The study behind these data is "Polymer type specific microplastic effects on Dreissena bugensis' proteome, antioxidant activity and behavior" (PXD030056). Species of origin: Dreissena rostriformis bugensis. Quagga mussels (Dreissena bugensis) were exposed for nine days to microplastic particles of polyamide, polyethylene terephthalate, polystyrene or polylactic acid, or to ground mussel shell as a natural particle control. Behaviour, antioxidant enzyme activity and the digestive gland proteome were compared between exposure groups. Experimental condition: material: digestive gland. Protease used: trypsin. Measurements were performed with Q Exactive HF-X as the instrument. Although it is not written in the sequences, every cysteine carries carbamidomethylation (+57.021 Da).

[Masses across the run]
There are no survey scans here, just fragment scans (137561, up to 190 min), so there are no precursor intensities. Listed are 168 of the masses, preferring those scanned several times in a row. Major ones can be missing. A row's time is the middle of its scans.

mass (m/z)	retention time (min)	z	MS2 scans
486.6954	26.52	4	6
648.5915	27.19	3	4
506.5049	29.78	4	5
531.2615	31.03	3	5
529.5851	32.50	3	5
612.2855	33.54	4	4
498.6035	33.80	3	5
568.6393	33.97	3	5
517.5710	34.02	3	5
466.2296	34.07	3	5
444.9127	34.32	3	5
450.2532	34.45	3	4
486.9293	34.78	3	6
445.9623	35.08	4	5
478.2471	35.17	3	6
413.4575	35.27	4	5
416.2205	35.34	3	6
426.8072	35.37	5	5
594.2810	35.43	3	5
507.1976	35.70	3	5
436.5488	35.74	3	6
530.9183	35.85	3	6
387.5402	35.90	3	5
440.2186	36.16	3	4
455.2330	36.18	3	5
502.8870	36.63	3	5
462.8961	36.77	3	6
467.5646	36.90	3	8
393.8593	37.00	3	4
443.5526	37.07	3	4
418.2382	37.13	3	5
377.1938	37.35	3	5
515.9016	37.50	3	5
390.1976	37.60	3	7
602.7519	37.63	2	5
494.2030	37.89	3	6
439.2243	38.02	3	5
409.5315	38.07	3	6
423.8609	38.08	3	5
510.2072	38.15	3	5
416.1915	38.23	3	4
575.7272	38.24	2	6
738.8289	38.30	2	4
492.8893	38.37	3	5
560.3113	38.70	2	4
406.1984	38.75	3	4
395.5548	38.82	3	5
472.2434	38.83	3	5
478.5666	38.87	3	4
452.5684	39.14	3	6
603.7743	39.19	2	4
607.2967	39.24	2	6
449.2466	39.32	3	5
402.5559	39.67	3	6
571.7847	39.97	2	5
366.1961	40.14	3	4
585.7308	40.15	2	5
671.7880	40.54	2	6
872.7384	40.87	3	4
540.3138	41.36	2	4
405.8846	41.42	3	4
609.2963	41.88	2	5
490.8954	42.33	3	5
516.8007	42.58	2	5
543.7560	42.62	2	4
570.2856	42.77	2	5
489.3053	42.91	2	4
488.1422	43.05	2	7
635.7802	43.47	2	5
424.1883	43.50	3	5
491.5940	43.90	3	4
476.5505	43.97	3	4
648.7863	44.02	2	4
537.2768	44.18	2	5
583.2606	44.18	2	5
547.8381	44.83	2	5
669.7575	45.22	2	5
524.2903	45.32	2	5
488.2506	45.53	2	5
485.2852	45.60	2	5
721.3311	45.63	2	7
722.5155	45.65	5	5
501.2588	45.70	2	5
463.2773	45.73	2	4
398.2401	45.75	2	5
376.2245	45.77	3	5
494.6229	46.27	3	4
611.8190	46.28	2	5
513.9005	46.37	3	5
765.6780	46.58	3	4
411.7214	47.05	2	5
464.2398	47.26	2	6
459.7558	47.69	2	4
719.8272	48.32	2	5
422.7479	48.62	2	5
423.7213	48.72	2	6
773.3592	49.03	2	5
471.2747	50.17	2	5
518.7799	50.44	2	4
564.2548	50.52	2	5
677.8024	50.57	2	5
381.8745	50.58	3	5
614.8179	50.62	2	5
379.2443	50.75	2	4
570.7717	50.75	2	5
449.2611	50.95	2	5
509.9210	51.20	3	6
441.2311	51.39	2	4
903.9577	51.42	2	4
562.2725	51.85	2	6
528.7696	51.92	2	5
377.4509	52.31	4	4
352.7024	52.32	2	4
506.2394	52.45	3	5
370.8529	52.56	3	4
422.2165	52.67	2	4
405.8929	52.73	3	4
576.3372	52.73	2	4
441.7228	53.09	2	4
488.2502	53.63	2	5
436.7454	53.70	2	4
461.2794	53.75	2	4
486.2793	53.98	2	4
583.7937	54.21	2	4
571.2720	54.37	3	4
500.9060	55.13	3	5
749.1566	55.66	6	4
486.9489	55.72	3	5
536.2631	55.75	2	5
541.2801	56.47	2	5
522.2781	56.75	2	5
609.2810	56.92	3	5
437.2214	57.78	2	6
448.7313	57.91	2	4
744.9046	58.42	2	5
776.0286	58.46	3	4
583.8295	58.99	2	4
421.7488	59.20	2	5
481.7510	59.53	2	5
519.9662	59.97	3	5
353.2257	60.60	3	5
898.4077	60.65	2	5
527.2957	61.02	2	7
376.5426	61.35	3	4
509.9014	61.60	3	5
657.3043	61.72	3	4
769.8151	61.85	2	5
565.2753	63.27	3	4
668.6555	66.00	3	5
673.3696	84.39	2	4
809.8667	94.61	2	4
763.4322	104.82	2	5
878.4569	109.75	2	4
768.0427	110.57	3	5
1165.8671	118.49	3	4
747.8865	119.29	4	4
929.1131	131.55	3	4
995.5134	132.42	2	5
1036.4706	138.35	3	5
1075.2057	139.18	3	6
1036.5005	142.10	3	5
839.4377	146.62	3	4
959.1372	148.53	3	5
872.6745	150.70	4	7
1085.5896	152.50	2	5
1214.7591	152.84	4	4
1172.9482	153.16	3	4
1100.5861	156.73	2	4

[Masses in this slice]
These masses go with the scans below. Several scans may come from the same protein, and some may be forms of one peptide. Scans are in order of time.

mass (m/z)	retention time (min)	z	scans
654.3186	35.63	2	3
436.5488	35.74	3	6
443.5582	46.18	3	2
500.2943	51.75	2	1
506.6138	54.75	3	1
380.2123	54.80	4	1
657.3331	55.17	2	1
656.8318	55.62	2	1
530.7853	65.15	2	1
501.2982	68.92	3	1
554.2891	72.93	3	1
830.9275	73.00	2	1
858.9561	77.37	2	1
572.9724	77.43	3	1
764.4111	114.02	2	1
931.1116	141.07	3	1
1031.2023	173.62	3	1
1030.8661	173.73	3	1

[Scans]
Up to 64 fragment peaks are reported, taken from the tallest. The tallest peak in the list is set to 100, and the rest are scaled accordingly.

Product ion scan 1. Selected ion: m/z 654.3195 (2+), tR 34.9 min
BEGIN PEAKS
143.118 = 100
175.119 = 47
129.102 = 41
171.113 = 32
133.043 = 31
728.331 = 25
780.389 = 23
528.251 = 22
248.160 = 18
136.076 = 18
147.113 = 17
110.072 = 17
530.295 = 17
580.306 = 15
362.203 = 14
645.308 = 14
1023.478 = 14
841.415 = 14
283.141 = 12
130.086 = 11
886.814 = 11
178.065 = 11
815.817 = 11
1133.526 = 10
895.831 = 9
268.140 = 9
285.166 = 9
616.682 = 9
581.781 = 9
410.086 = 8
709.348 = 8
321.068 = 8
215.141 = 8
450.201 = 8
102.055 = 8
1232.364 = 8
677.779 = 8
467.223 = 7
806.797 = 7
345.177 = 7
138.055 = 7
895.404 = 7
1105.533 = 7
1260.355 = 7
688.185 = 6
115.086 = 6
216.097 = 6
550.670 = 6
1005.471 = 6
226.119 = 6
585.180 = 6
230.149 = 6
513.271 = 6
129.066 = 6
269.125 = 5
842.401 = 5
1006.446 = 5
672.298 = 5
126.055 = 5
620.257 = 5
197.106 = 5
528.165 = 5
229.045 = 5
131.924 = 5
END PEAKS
Top candidate: GGR(me)QDAEIYER
Confidence: 0.85
Protein: Putative 2'-deoxynucleoside 5'-phosphate N-hydrolase 1 (DPMN_133398, A0A9D4J9R1, Dreissena polymorpha)
Fragment matches:
m/z 102.06: imm E
m/z 136.08: imm Y
m/z 175.12: y1
m/z 268.14: b3-NH3
m/z 285.17: b3
m/z 450.20: y3-NH3
m/z 467.22: y3
m/z 528.25: b5
m/z 580.31: y4
m/z 645.31: p-H2O++
m/z 709.35: y5
m/z 728.33: b7
m/z 780.39: y6
m/z 841.42: b8
m/z 895.40: y7
m/z 1005.47: y8-H2O
m/z 1006.45: y8-NH3
m/z 1023.48: y8
m/z 1133.53: b10

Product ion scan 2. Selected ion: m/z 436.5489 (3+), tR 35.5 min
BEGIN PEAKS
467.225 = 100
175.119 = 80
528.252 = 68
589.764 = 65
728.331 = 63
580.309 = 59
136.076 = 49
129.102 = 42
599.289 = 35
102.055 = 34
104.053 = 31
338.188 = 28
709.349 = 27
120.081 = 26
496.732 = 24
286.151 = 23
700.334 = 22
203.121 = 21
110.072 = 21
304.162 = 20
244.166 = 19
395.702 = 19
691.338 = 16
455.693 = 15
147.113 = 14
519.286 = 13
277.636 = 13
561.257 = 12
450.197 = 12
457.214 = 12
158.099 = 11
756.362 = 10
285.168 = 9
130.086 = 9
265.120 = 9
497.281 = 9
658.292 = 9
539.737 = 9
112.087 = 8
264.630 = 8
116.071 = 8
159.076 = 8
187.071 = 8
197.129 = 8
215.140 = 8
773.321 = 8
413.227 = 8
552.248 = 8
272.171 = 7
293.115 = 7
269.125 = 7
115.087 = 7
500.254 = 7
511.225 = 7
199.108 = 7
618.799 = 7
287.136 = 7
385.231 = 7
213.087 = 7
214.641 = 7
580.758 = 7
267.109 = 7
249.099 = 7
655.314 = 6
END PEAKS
The same neutral mass as scan 1, at another charge. The peaks in common include scan 1's b3, b5, b7, y1, y3, y4 and y5.
Top candidate: GGR(me)QDAEIYER
Confidence: 0.80
Protein: Putative 2'-deoxynucleoside 5'-phosphate N-hydrolase 1 (DPMN_133398, A0A9D4J9R1, Dreissena polymorpha), if the peptide is right
Fragment matches:
m/z 102.06: imm E
m/z 112.09: imm R-NH3
m/z 136.08: imm Y
m/z 159.08: int DA-CO
m/z 175.12: y1
m/z 187.07: int DA
m/z 264.63: b5++
m/z 265.12: int YE-CO
m/z 285.17: b3
m/z 286.15: y2-H2O
m/z 287.14: y2-NH3
m/z 293.12: int YE
m/z 304.16: y2
m/z 385.23: a4
m/z 413.23: b4
m/z 450.20: y3-NH3
m/z 467.23: y3
m/z 511.23: b5-NH3
m/z 528.25: b5
m/z 580.31: y4
m/z 599.29: b6
m/z 691.34: y5-H2O
m/z 700.33: a7
m/z 709.35: y5
m/z 728.33: b7

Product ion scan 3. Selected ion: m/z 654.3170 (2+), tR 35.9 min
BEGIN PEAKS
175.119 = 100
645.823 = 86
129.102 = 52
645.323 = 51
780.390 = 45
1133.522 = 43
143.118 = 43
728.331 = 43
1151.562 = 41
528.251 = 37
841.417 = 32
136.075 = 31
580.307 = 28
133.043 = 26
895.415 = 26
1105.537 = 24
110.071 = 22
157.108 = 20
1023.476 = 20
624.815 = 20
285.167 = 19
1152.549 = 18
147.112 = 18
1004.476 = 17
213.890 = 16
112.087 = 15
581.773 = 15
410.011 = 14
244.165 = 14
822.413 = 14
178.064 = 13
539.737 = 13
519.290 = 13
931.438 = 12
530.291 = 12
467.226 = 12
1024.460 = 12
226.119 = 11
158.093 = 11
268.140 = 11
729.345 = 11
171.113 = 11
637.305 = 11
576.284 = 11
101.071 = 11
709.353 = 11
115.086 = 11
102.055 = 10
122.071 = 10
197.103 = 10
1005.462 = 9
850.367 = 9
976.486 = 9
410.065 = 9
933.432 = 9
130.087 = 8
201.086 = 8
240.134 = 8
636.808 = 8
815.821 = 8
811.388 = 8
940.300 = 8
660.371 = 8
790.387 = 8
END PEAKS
Same precursor as scan 1. Shared peaks include that scan's b10, y1, y3, y4, y5, y6, y7 and y8.
Top candidate: GGR(me)QDAEIYER
Confidence: 0.85
Protein: Putative 2'-deoxynucleoside 5'-phosphate N-hydrolase 1 (DPMN_133398, A0A9D4J9R1, Dreissena polymorpha)
Fragment matches:
m/z 101.07: imm Q
m/z 102.06: imm E
m/z 112.09: imm R-NH3
m/z 136.08: imm Y
m/z 157.11: y1-H2O
m/z 158.09: y1-NH3
m/z 175.12: y1
m/z 201.09: int AE
m/z 268.14: b3-NH3
m/z 285.17: b3
m/z 467.23: y3
m/z 528.25: b5
m/z 580.31: y4
m/z 709.35: y5
m/z 728.33: b7
m/z 780.39: y6
m/z 841.42: b8
m/z 895.42: y7
m/z 976.49: a9
m/z 1004.48: b9
m/z 1005.46: y8-H2O
m/z 1023.48: y8
m/z 1133.52: b10

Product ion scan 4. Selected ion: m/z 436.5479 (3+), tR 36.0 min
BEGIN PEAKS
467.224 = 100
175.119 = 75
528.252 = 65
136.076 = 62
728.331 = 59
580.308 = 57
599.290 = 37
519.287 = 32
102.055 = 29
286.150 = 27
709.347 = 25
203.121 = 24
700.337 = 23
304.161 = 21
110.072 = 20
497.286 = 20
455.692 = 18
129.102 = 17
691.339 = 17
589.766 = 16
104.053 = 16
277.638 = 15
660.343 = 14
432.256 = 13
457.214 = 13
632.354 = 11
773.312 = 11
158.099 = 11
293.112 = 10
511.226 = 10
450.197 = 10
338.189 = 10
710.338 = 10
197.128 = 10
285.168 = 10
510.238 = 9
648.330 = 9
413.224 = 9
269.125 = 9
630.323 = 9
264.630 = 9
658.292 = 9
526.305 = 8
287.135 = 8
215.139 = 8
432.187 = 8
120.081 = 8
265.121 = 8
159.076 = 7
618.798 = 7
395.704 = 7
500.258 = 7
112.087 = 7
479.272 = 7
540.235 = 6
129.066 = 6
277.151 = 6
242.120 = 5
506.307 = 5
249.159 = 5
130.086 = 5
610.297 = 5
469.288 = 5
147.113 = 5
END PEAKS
The same neutral mass and time as scan 3, whose b3, b5, b7, y3, y4 and y5 are here too. So it is probably the same peptide, although on its own this scan gives no match.
Top candidate: unassigned

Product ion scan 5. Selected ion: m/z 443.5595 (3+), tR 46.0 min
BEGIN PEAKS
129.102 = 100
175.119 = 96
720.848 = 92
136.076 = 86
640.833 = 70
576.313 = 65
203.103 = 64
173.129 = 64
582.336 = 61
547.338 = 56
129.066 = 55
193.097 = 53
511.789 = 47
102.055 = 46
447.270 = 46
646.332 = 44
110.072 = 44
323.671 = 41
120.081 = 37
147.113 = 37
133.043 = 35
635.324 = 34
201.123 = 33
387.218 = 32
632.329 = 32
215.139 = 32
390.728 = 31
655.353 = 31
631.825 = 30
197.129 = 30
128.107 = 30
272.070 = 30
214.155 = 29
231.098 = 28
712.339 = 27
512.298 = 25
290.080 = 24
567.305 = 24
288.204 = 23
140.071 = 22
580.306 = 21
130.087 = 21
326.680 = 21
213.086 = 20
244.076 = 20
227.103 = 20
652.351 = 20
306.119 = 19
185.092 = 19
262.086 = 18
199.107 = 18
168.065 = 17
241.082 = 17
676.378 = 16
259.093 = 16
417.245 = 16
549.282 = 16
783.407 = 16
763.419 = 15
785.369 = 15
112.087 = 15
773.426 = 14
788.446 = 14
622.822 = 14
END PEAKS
Top candidate: IEATMQHEITR
Confidence: 0.90
Protein: Myosin motor domain-containing protein (DPMN_028557, A0A9D4LXH1, Dreissena polymorpha)
Fragment matches:
m/z 102.06: imm E
m/z 110.07: imm H
m/z 112.09: imm R-NH3
m/z 175.12: y1
m/z 215.14: a2
m/z 655.35: y5
m/z 783.41: y6

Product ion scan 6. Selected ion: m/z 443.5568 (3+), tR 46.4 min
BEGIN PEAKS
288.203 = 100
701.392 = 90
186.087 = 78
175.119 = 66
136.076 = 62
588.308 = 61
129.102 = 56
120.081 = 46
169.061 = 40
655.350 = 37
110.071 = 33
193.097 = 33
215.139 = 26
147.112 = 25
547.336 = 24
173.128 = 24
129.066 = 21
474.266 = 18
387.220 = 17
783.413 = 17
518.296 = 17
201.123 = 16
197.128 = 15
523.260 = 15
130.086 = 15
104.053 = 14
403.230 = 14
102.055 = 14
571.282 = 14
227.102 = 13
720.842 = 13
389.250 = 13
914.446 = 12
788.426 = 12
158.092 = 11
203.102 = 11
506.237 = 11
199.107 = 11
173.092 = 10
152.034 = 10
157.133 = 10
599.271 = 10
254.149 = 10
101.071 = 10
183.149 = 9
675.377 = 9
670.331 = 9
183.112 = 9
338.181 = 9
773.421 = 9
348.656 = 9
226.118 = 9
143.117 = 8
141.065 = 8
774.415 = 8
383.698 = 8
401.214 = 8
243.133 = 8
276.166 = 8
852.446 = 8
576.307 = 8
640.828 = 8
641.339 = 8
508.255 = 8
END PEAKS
Same precursor as scan 5 and at about the same time. Shared peaks include that scan's y1, y5 and y6.
Top candidate: IEATMQHEITR
Confidence: 0.99
Protein: Myosin motor domain-containing protein (DPMN_028557, A0A9D4LXH1, Dreissena polymorpha)
Fragment matches:
m/z 101.07: imm Q
m/z 102.06: imm E
m/z 104.05: imm M
m/z 110.07: imm H
m/z 158.09: y1-NH3
m/z 175.12: y1
m/z 215.14: a2
m/z 243.13: b2
m/z 276.17: y2
m/z 383.70: y6-NH3++
m/z 389.25: y3
m/z 508.26: y8++
m/z 518.30: y4
m/z 655.35: y5
m/z 783.41: y6
m/z 914.45: y7

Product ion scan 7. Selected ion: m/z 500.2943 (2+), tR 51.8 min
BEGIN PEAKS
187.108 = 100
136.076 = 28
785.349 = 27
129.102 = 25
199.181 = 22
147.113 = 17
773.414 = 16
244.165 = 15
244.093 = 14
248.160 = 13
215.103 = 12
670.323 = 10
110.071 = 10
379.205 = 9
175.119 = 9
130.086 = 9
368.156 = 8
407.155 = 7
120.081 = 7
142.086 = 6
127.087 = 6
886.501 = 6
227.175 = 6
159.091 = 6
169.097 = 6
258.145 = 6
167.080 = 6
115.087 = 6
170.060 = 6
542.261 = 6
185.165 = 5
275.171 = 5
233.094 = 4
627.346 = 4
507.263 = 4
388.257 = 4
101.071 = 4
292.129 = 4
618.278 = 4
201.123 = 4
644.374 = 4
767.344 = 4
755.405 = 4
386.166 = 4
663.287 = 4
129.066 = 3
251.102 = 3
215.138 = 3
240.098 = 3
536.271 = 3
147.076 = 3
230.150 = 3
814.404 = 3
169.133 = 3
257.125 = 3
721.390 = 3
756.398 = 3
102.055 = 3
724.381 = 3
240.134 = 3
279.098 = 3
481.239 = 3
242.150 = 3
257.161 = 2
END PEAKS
Top candidate: LLEQQLQK
Confidence: 0.99
Protein: Myosin motor domain-containing protein (DPMN_028557, A0A9D4LXH1, Dreissena polymorpha)
Fragment matches:
m/z 101.07: imm Q
m/z 102.06: imm E
m/z 129.10: y1-H2O
m/z 130.09: y1-NH3
m/z 147.11: y1
m/z 199.18: a2
m/z 227.18: b2
m/z 257.16: y2-H2O
m/z 258.15: y2-NH3
m/z 275.17: y2
m/z 388.26: y3
m/z 627.35: y5-NH3
m/z 644.37: y5
m/z 755.41: y6-H2O
m/z 773.41: y6
m/z 886.50: y7

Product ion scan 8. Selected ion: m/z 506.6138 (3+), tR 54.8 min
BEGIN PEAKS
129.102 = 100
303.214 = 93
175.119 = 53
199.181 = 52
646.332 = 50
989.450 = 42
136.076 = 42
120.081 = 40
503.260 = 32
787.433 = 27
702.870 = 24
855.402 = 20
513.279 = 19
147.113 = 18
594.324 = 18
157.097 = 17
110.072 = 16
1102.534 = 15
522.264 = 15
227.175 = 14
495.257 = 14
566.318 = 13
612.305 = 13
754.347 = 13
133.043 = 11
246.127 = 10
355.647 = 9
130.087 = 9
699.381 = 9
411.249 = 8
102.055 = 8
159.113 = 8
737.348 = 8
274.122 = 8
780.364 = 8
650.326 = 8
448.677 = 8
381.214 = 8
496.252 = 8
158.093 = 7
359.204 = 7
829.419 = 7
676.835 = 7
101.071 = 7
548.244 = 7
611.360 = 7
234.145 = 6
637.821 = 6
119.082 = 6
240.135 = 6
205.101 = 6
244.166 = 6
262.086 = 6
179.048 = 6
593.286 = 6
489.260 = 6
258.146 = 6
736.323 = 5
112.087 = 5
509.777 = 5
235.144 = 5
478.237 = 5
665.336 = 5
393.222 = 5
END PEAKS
Top candidate: ILCLYRPSPDKR
Confidence: 0.99
Protein: Putative 2'-deoxynucleoside 5'-phosphate N-hydrolase 1 (DPMN_133398, A0A9D4J9R1, Dreissena polymorpha)
Fragment matches:
m/z 112.09: imm R-NH3
m/z 133.04: imm C(cam)
m/z 136.08: imm Y
m/z 158.09: y1-NH3
m/z 175.12: y1
m/z 199.18: a2
m/z 227.18: b2
m/z 303.21: y2
m/z 509.78: y8++
m/z 566.32: y9++
m/z 593.29: int CLYR
m/z 637.82: y10-NH3++
m/z 646.33: y10++
m/z 699.38: y6
m/z 702.87: y11++

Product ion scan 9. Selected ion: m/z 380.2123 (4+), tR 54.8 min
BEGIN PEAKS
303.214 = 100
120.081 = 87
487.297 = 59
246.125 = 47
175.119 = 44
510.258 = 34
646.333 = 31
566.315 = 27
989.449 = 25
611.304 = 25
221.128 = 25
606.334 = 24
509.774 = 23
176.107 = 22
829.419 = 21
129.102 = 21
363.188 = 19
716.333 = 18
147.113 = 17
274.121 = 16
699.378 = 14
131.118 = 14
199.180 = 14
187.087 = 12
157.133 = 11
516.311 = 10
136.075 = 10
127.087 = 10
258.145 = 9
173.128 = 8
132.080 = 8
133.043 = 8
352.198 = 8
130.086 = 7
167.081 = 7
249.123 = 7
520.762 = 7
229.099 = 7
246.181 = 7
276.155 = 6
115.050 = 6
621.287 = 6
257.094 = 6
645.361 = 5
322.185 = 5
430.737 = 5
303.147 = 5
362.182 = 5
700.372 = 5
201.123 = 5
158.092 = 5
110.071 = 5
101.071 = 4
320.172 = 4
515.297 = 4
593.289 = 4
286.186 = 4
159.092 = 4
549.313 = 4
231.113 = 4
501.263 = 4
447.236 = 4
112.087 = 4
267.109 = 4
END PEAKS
The same neutral mass as scan 8, at another charge and at about the same time. The peaks in common include scan 8's y1, y2, y6, y8++, y9++ and y10++.
Top candidate: ILCLYRPSPDKR
Confidence: 0.99
Protein: Putative 2'-deoxynucleoside 5'-phosphate N-hydrolase 1 (DPMN_133398, A0A9D4J9R1, Dreissena polymorpha)
Fragment matches:
m/z 112.09: imm R-NH3
m/z 133.04: imm C(cam)
m/z 136.08: imm Y
m/z 158.09: y1-NH3
m/z 175.12: y1
m/z 199.18: a2
m/z 286.19: y2-NH3
m/z 303.21: y2
m/z 501.26: y8-NH3++
m/z 509.77: y8++
m/z 515.30: y4
m/z 566.32: y9++
m/z 593.29: int CLYR
m/z 646.33: y10++
m/z 699.38: y6

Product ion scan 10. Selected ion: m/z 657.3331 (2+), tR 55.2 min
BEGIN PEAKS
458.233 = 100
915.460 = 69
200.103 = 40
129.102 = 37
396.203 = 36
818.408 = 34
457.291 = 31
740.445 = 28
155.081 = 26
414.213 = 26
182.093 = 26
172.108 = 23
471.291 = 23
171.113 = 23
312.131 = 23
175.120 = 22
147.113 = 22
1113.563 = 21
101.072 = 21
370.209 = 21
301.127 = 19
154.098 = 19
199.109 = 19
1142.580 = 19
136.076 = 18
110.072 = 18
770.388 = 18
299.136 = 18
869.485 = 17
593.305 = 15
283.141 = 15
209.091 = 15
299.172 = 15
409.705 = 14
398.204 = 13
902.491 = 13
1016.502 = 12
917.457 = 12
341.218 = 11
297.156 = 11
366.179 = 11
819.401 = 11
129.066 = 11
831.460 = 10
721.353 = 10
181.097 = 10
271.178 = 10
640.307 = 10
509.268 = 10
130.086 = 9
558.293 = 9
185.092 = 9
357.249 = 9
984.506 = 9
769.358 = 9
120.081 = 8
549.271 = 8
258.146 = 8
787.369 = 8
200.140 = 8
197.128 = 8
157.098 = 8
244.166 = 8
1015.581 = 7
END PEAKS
Top candidate: QAPTPPTAAAMEK via the M+1 peak
Confidence: 0.99
Protein: Myosin motor domain-containing protein (DPMN_028557, A0A9D4LXH1, Dreissena polymorpha)
Fragment matches:
m/z 101.07: a1
m/z 129.10: y1-H2O
m/z 130.09: y1-NH3
m/z 147.11: y1
m/z 172.11: a2
m/z 182.09: b2-H2O
m/z 200.10: b2
m/z 258.15: y2-H2O
m/z 297.16: b3
m/z 370.21: a4
m/z 398.20: b4
m/z 409.71: y8++
m/z 458.23: y9++
m/z 549.27: y5
m/z 721.35: y7
m/z 818.41: y8
m/z 915.46: y9
m/z 1016.50: y10
m/z 1113.56: y11

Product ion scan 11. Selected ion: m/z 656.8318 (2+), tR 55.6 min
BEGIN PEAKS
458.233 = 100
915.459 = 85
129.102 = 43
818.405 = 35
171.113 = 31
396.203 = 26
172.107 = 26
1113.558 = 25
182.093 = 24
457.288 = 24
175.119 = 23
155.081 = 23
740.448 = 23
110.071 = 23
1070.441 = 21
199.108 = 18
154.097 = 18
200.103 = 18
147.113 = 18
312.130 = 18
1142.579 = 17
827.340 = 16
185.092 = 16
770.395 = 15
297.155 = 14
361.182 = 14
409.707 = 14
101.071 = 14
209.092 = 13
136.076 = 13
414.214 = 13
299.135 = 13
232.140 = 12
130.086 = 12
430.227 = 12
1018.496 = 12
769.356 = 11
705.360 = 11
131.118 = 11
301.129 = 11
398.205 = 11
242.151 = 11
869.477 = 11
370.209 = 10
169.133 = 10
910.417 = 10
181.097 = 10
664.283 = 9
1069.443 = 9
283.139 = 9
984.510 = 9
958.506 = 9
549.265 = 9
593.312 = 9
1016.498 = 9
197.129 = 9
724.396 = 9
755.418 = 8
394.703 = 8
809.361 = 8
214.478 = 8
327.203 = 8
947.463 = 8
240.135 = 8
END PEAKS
Top candidate: QAPTPPTAAAMEK
Confidence: 0.99
Protein: Myosin motor domain-containing protein (DPMN_028557, A0A9D4LXH1, Dreissena polymorpha)
Fragment matches:
m/z 101.07: a1
m/z 129.10: y1-H2O
m/z 130.09: y1-NH3
m/z 147.11: y1
m/z 172.11: a2
m/z 182.09: b2-H2O
m/z 200.10: b2
m/z 297.16: b3
m/z 361.18: y7++
m/z 370.21: a4
m/z 398.21: b4
m/z 409.71: y8++
m/z 458.23: y9++
m/z 549.27: y5
m/z 818.41: y8
m/z 915.46: y9
m/z 1016.50: y10
m/z 1113.56: y11

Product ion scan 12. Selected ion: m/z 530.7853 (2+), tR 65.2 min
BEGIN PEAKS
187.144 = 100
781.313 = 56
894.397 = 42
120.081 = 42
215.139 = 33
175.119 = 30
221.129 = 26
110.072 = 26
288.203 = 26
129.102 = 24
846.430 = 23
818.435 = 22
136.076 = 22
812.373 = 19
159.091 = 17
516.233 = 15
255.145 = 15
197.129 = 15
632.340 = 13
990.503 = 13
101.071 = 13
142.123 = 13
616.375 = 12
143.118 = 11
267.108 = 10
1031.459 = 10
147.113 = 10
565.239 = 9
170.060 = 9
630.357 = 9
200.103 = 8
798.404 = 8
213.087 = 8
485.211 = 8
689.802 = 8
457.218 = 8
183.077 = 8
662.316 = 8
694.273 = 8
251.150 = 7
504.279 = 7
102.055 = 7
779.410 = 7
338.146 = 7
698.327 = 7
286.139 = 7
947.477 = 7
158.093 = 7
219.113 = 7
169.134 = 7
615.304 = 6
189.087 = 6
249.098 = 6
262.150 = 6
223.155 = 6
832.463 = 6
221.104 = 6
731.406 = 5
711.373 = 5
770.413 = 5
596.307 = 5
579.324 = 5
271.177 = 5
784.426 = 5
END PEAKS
Top candidate: LTSENLDLR
Confidence: 0.80
Protein: Myosin motor domain-containing protein (DPMN_028557, A0A9D4LXH1, Dreissena polymorpha), if the peptide is right
Fragment matches:
m/z 102.06: imm E
m/z 158.09: y1-NH3
m/z 175.12: y1
m/z 187.14: a2
m/z 197.13: b2-H2O
m/z 215.14: b2
m/z 271.18: y2-NH3
m/z 288.20: y2
m/z 630.36: y5
m/z 846.43: y7
m/z 947.48: y8
Probable co-eluting peptide: TIFAEHLSEECTR, 3+, precursor 531.58. Ions: y4 565.24, y6 781.31, y7 894.40, y8 1031.46

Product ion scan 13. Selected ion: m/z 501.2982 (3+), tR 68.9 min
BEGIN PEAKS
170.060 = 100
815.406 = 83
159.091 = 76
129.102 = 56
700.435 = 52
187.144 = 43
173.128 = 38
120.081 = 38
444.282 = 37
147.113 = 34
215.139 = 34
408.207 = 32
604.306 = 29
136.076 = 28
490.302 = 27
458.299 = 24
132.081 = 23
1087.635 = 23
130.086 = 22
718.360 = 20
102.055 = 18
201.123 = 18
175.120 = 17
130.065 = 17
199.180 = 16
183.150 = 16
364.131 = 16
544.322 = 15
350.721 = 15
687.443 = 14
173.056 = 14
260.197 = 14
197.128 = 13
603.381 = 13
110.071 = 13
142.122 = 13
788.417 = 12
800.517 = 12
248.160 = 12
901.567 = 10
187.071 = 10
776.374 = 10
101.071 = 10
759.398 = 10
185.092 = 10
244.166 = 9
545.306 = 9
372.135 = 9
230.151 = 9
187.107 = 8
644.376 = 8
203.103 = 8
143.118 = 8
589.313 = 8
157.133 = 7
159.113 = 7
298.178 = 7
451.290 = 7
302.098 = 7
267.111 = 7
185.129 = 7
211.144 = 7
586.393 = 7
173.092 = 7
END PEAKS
Top candidate: ITTVGETLTKPLTK
Confidence: 0.99
Protein: Myosin motor domain-containing protein (DPMN_028557, A0A9D4LXH1, Dreissena polymorpha)
Fragment matches:
m/z 102.06: imm E
m/z 129.10: y1-H2O
m/z 130.09: y1-NH3
m/z 147.11: y1
m/z 187.14: a2
m/z 197.13: b2-H2O
m/z 215.14: b2
m/z 230.15: y2-H2O
m/z 248.16: y2
m/z 298.18: b3-H2O
m/z 444.28: int TLTK
m/z 451.29: y8++
m/z 458.30: y4
m/z 544.32: y10++
m/z 586.39: y5
m/z 644.38: y12++
m/z 687.44: y6
m/z 800.52: y7
m/z 901.57: y8
m/z 1087.64: y10

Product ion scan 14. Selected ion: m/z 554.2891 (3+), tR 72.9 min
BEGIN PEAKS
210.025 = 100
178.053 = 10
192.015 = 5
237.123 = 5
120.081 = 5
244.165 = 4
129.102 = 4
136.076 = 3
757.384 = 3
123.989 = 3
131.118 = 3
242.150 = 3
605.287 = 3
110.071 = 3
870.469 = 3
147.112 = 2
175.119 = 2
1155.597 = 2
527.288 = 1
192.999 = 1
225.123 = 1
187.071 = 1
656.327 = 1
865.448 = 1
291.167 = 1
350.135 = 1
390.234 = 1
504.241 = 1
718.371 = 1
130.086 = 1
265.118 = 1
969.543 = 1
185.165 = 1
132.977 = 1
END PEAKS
Top candidate: LQTYGEVLTEHVGSK
Confidence: 0.99
Protein: Putative 2'-deoxynucleoside 5'-phosphate N-hydrolase 1 (DPMN_133398, A0A9D4J9R1, Dreissena polymorpha)
Fragment matches:
m/z 110.07: imm H
m/z 129.10: y1-H2O
m/z 130.09: y1-NH3
m/z 136.08: imm Y
m/z 147.11: y1
m/z 225.12: b2-NH3
m/z 242.15: b2
m/z 291.17: y3
m/z 390.23: y4
m/z 527.29: y5
m/z 656.33: y6
m/z 757.38: y7
m/z 870.47: y8
m/z 969.54: y9
m/z 1155.60: y11

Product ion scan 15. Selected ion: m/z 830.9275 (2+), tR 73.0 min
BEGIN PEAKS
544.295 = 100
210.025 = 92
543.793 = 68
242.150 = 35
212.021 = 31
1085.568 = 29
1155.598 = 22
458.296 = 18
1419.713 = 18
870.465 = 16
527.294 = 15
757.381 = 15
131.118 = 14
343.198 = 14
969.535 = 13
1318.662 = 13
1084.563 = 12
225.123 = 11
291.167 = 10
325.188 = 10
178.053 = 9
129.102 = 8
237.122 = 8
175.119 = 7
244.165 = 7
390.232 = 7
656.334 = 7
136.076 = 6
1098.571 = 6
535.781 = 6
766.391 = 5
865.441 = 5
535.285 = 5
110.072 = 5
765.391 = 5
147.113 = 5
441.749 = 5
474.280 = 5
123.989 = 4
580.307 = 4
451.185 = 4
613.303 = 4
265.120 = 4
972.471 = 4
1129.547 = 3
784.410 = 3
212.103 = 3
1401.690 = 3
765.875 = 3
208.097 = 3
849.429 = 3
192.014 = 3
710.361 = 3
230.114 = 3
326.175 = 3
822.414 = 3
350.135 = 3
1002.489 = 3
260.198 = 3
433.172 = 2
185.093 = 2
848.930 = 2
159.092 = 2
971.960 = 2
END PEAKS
The same neutral mass as scan 14, in a different charge state and at about the same time. The peaks in common include scan 14's y3, y4, y5, y6, y7, y8, y9 and y11.
Top candidate: LQTYGEVLTEHVGSK
Confidence: 0.99
Protein: Putative 2'-deoxynucleoside 5'-phosphate N-hydrolase 1 (DPMN_133398, A0A9D4J9R1, Dreissena polymorpha)
Fragment matches:
m/z 110.07: imm H
m/z 129.10: y1-H2O
m/z 136.08: imm Y
m/z 147.11: y1
m/z 225.12: b2-NH3
m/z 242.15: b2
m/z 291.17: y3
m/z 325.19: b3-H2O
m/z 326.18: b3-NH3
m/z 343.20: b3
m/z 350.14: int YGE
m/z 390.23: y4
m/z 451.19: int TYGE
m/z 527.29: y5
m/z 656.33: y6
m/z 710.36: y13++
m/z 757.38: y7
m/z 765.39: y14-H2O++
m/z 765.88: y14-NH3++
m/z 822.41: p-NH3++
m/z 870.47: y8
m/z 969.54: y9
m/z 1098.57: y10
m/z 1155.60: y11
m/z 1318.66: y12
m/z 1401.69: y13-H2O
m/z 1419.71: y13

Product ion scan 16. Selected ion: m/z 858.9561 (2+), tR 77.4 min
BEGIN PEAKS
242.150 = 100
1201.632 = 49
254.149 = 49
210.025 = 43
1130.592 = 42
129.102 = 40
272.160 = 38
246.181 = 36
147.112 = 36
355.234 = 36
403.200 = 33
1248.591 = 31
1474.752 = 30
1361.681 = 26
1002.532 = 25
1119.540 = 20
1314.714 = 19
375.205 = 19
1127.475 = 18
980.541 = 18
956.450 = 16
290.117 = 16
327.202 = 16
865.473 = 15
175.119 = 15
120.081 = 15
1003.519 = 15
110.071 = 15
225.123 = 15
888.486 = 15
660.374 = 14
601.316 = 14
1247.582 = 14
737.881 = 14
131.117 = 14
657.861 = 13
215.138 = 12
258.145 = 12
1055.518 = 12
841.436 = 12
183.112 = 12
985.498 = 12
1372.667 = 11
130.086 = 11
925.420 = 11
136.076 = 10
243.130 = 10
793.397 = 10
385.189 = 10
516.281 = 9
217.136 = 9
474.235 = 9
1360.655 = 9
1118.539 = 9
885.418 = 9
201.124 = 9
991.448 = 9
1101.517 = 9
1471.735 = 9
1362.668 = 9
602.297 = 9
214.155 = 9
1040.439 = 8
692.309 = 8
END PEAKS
Top candidate: LSAMIAGAHNGTTFVVK
Confidence: 0.99
Protein: a variant or close relative of Putative 2'-deoxynucleoside 5'-phosphate N-hydrolase 1 (DPMN_133398, A0A9D4J9R1, Dreissena polymorpha)
Fragment matches:
m/z 110.07: imm H
m/z 120.08: imm F
m/z 129.10: y1-H2O
m/z 130.09: y1-NH3
m/z 147.11: y1
m/z 183.11: b2-H2O
m/z 201.12: b2
m/z 246.18: y2
m/z 254.15: b3-H2O
m/z 272.16: b3
m/z 290.12: int SAM
m/z 375.21: a4
m/z 385.19: b4-H2O
m/z 403.20: b4
m/z 516.28: b5
m/z 601.32: y12++
m/z 657.86: y13++
m/z 865.47: y8
m/z 1002.53: y9
m/z 1130.59: y11
m/z 1201.63: y12
m/z 1314.71: y13
m/z 1372.67: b14
m/z 1471.74: b15
Probable co-eluting peptide: IQLLEDDLDRTQQK, 2+, precursor 857.95. Ions: b2 242.15, b3 355.23, y5 660.37, y7 888.49, y8 1003.52, b9 1055.52, y9 1118.54, y10 1247.58

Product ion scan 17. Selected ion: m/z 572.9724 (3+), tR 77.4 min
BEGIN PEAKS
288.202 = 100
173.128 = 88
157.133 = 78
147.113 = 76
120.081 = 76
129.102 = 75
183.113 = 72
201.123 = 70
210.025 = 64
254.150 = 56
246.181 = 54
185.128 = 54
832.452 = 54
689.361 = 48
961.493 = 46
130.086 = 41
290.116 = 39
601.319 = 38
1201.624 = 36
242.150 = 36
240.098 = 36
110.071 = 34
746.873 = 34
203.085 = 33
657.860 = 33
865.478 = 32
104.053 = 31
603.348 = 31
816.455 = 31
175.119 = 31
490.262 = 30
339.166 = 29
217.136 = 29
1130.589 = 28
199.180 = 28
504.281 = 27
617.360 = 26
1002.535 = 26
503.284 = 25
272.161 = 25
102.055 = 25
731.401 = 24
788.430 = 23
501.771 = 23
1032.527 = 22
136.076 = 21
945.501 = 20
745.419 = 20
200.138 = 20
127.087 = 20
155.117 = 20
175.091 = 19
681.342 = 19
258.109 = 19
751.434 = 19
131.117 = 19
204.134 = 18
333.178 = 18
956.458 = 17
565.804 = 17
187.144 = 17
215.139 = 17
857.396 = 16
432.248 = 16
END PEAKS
Same neutral mass as scan 16, in a different charge state and at about the same time. Shared peaks include scan 16's y1, y2, y8, y9, y11, y12, y12++ and y13++.
Top candidate: LSAMIAGAHNGTTFVVK
Confidence: 0.99
Protein: a variant or close relative of Putative 2'-deoxynucleoside 5'-phosphate N-hydrolase 1 (DPMN_133398, A0A9D4J9R1, Dreissena polymorpha)
Fragment matches:
m/z 104.05: imm M
m/z 110.07: imm H
m/z 120.08: imm F
m/z 129.10: y1-H2O
m/z 130.09: y1-NH3
m/z 147.11: y1
m/z 173.13: y3++
m/z 183.11: b2-H2O
m/z 201.12: b2
m/z 242.15: int IAG
m/z 246.18: y2
m/z 254.15: b3-H2O
m/z 272.16: b3
m/z 290.12: int SAM
m/z 501.77: y9++
m/z 565.80: y11++
m/z 601.32: y12++
m/z 657.86: y13++
m/z 751.43: y7
m/z 865.48: y8
m/z 1002.54: y9
m/z 1130.59: y11
m/z 1201.62: y12

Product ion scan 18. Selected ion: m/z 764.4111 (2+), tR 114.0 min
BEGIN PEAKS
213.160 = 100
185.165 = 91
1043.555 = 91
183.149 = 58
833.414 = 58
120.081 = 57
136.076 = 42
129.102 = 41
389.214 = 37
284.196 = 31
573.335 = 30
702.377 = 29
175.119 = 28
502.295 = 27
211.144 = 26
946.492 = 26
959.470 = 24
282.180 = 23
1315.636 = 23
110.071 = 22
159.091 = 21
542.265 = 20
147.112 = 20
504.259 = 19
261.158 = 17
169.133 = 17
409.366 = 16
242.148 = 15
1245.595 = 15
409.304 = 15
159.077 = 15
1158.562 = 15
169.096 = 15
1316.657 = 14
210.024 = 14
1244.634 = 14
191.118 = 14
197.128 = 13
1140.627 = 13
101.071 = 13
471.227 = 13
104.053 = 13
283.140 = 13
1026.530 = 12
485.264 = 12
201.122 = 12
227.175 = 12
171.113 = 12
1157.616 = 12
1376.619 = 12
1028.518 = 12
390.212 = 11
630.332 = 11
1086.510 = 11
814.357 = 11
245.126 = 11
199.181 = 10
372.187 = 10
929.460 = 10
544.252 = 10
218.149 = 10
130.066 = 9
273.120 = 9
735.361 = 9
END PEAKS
Top candidate: VLASNPIMEAIGNAK
Confidence: 0.99
Protein: Myosin motor domain-containing protein (DPMN_028557, A0A9D4LXH1, Dreissena polymorpha)
Fragment matches:
m/z 104.05: imm M
m/z 129.10: y1-H2O
m/z 147.11: y1
m/z 159.08: int AS
m/z 171.11: int IG
m/z 183.15: int PI-CO
m/z 185.17: a2
m/z 201.12: y2-NH3
m/z 211.14: int PI
m/z 213.16: b2
m/z 218.15: y2
m/z 242.15: int AIG
m/z 273.12: int ASN
m/z 284.20: b3
m/z 372.19: y4-NH3
m/z 389.21: y4
m/z 471.23: int PIME
m/z 485.26: b5
m/z 502.30: y5
m/z 542.27: int PIMEA
m/z 573.34: y6
m/z 702.38: y7
m/z 833.41: y8
m/z 929.46: y9-NH3
m/z 946.49: y9
m/z 1026.53: b10
m/z 1043.56: y10
m/z 1157.62: y11
m/z 1244.63: y12

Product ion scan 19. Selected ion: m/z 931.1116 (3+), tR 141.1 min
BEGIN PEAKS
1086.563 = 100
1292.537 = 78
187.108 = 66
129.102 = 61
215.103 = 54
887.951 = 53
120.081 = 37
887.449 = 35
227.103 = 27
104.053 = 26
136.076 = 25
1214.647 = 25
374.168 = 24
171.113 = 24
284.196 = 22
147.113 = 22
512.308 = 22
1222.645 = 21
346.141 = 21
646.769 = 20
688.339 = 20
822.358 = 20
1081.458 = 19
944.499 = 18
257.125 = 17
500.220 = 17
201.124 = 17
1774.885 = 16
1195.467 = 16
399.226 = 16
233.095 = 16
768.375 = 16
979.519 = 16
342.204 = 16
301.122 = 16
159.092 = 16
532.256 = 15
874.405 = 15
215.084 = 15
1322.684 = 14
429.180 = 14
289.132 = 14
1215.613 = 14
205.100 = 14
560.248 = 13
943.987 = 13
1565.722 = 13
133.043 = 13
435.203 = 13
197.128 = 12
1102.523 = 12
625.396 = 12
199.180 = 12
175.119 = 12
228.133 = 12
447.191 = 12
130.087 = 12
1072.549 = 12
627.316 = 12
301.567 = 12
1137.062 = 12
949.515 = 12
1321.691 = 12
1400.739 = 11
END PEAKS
Top candidate: LGILDLLDEECKVPNGSDSNWCQK via the M+1 peak
Confidence: 0.90
Protein: Myosin motor domain-containing protein (DPMN_028557, A0A9D4LXH1, Dreissena polymorpha)
Fragment matches:
m/z 129.10: y1-H2O
m/z 130.09: y1-NH3
m/z 133.04: imm C(cam)
m/z 147.11: y1
m/z 159.09: imm W
m/z 171.11: b2
m/z 284.20: b3
m/z 342.20: int ILD
m/z 399.23: int GILD
m/z 435.20: y3
m/z 512.31: b5
m/z 625.40: b6
m/z 646.77: y11++
m/z 822.36: y6
m/z 1195.47: y10
m/z 1292.54: y11

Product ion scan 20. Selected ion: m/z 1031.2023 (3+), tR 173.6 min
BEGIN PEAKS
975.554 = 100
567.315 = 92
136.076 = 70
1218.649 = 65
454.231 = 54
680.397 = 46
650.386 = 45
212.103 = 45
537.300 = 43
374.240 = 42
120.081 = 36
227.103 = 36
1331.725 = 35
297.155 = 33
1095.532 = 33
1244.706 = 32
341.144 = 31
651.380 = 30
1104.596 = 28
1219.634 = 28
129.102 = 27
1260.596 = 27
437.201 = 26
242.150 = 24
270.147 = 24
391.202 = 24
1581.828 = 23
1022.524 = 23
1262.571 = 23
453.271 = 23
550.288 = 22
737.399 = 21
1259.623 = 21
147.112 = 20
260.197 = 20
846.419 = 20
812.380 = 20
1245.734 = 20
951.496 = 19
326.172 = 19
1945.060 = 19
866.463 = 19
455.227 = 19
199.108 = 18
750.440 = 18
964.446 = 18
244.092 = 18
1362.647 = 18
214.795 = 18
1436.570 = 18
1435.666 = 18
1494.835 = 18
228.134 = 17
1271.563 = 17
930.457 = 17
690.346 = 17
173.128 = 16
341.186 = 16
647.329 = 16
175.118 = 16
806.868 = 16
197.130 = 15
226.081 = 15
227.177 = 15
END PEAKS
Top candidate: NPEILIGENDLTSLSYLNEPEVLYNLK via the M+1 peak
Confidence: 0.99
Protein: Myosin motor domain-containing protein (DPMN_028557, A0A9D4LXH1, Dreissena polymorpha)
Fragment matches:
m/z 129.10: y1-H2O
m/z 136.08: imm Y
m/z 147.11: y1
m/z 199.11: int PE-CO
m/z 212.10: b2
m/z 226.08: int EN-H2O
m/z 227.10: int PE
m/z 227.18: int IL
m/z 228.13: int LN
m/z 244.09: int EN
m/z 260.20: y2
m/z 326.17: int PEV
m/z 341.14: b3
m/z 374.24: y3
m/z 437.20: b4-NH3
m/z 453.27: int PEIL
m/z 454.23: b4
m/z 537.30: y4
m/z 550.29: b5-NH3
m/z 567.32: b5
m/z 650.39: y5
m/z 680.40: b6
m/z 866.46: b8
m/z 975.55: y8
m/z 1095.53: b10
m/z 1104.60: y9
m/z 1218.65: y10
m/z 1331.73: y11
m/z 1581.83: y13

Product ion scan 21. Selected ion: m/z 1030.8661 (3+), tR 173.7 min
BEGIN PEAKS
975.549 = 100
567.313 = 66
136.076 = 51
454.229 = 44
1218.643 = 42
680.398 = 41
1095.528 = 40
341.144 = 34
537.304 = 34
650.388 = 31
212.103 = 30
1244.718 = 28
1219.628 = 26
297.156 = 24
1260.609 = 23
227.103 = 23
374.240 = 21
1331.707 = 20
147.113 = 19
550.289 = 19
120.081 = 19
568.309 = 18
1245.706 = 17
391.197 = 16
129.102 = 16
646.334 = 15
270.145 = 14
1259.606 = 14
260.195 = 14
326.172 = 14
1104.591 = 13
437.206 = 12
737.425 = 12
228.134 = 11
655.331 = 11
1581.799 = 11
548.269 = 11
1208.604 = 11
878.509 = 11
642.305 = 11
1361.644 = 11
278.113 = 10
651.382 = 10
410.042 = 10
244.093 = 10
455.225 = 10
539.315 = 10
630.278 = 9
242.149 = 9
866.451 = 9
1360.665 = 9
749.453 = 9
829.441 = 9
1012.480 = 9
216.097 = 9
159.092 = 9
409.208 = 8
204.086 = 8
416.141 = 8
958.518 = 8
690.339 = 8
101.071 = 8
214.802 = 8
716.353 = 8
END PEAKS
Top candidate: NPEILIGENDLTSLSYLNEPEVLYNLK
Confidence: 0.99
Protein: Myosin motor domain-containing protein (DPMN_028557, A0A9D4LXH1, Dreissena polymorpha)
Fragment matches:
m/z 129.10: y1-H2O
m/z 136.08: imm Y
m/z 147.11: y1
m/z 212.10: b2
m/z 216.10: int EN-CO
m/z 227.10: int PE
m/z 228.13: int LN
m/z 244.09: int EN
m/z 260.20: y2
m/z 278.11: int YN
m/z 326.17: int PEV
m/z 341.14: b3
m/z 374.24: y3
m/z 391.20: int YLN
m/z 416.14: int GEND
m/z 437.21: b4-NH3
m/z 454.23: b4
m/z 537.30: y4
m/z 539.32: a5
m/z 550.29: b5-NH3
m/z 567.31: b5
m/z 650.39: y5
m/z 680.40: b6
m/z 737.43: b7
m/z 749.45: y6
m/z 866.45: b8
m/z 878.51: y7
m/z 958.52: y8-NH3
m/z 975.55: y8
m/z 1095.53: b10
m/z 1104.59: y9
m/z 1208.60: b11
m/z 1218.64: y10
m/z 1331.71: y11
m/z 1581.80: y13

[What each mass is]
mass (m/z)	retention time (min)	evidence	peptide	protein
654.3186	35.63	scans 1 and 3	GGR(me)QDAEIYER	Putative 2'-deoxynucleoside 5'-phosphate N-hydrolase 1 (A0A9D4J9R1)
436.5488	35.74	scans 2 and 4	GGR(me)QDAEIYER (uncertain)	Putative 2'-deoxynucleoside 5'-phosphate N-hydrolase 1 (A0A9D4J9R1), if the peptide is right
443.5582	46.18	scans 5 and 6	IEATMQHEITR	Myosin motor domain-containing protein (A0A9D4LXH1)
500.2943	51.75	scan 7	LLEQQLQK	Myosin motor domain-containing protein (A0A9D4LXH1)
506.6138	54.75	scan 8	ILCLYRPSPDKR	Putative 2'-deoxynucleoside 5'-phosphate N-hydrolase 1 (A0A9D4J9R1)
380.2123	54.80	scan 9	ILCLYRPSPDKR	Putative 2'-deoxynucleoside 5'-phosphate N-hydrolase 1 (A0A9D4J9R1)
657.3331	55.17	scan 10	QAPTPPTAAAMEK via the M+1 peak	Myosin motor domain-containing protein (A0A9D4LXH1)
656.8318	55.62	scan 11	QAPTPPTAAAMEK	Myosin motor domain-containing protein (A0A9D4LXH1)
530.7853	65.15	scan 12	LTSENLDLR (uncertain)	Myosin motor domain-containing protein (A0A9D4LXH1), if the peptide is right
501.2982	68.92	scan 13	ITTVGETLTKPLTK	Myosin motor domain-containing protein (A0A9D4LXH1)
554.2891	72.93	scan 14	LQTYGEVLTEHVGSK	Putative 2'-deoxynucleoside 5'-phosphate N-hydrolase 1 (A0A9D4J9R1)
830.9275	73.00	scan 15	LQTYGEVLTEHVGSK	Putative 2'-deoxynucleoside 5'-phosphate N-hydrolase 1 (A0A9D4J9R1)
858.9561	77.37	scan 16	LSAMIAGAHNGTTFVVK	a variant or close relative of Putative 2'-deoxynucleoside 5'-phosphate N-hydrolase 1 (A0A9D4J9R1)
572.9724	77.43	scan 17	LSAMIAGAHNGTTFVVK	a variant or close relative of Putative 2'-deoxynucleoside 5'-phosphate N-hydrolase 1 (A0A9D4J9R1)
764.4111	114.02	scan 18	VLASNPIMEAIGNAK	Myosin motor domain-containing protein (A0A9D4LXH1)
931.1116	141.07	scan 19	LGILDLLDEECKVPNGSDSNWCQK via the M+1 peak	Myosin motor domain-containing protein (A0A9D4LXH1)
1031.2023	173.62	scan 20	NPEILIGENDLTSLSYLNEPEVLYNLK via the M+1 peak	Myosin motor domain-containing protein (A0A9D4LXH1)
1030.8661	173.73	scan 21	NPEILIGENDLTSLSYLNEPEVLYNLK	Myosin motor domain-containing protein (A0A9D4LXH1)

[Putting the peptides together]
- Scans 1, 3, 8, 9, 14, 15, 16 and 17: 4 peptides of Putative 2'-deoxynucleoside 5'-phosphate N-hydrolase 1 (DPMN_133398, A0A9D4J9R1, Dreissena polymorpha) or of its close relatives. Scan 2 may belong here too.
- Scans 5, 6, 7, 10, 11, 13, 18, 19, 20 and 21: 7 peptides of Myosin motor domain-containing protein (DPMN_028557, A0A9D4LXH1, Dreissena polymorpha). These scans cover residues 72-98, 204-218, 398-411, 521-544, 1150-1162, 1375-1382 and 1424-1434 of its 1504 residues. Scan 12 may belong here too.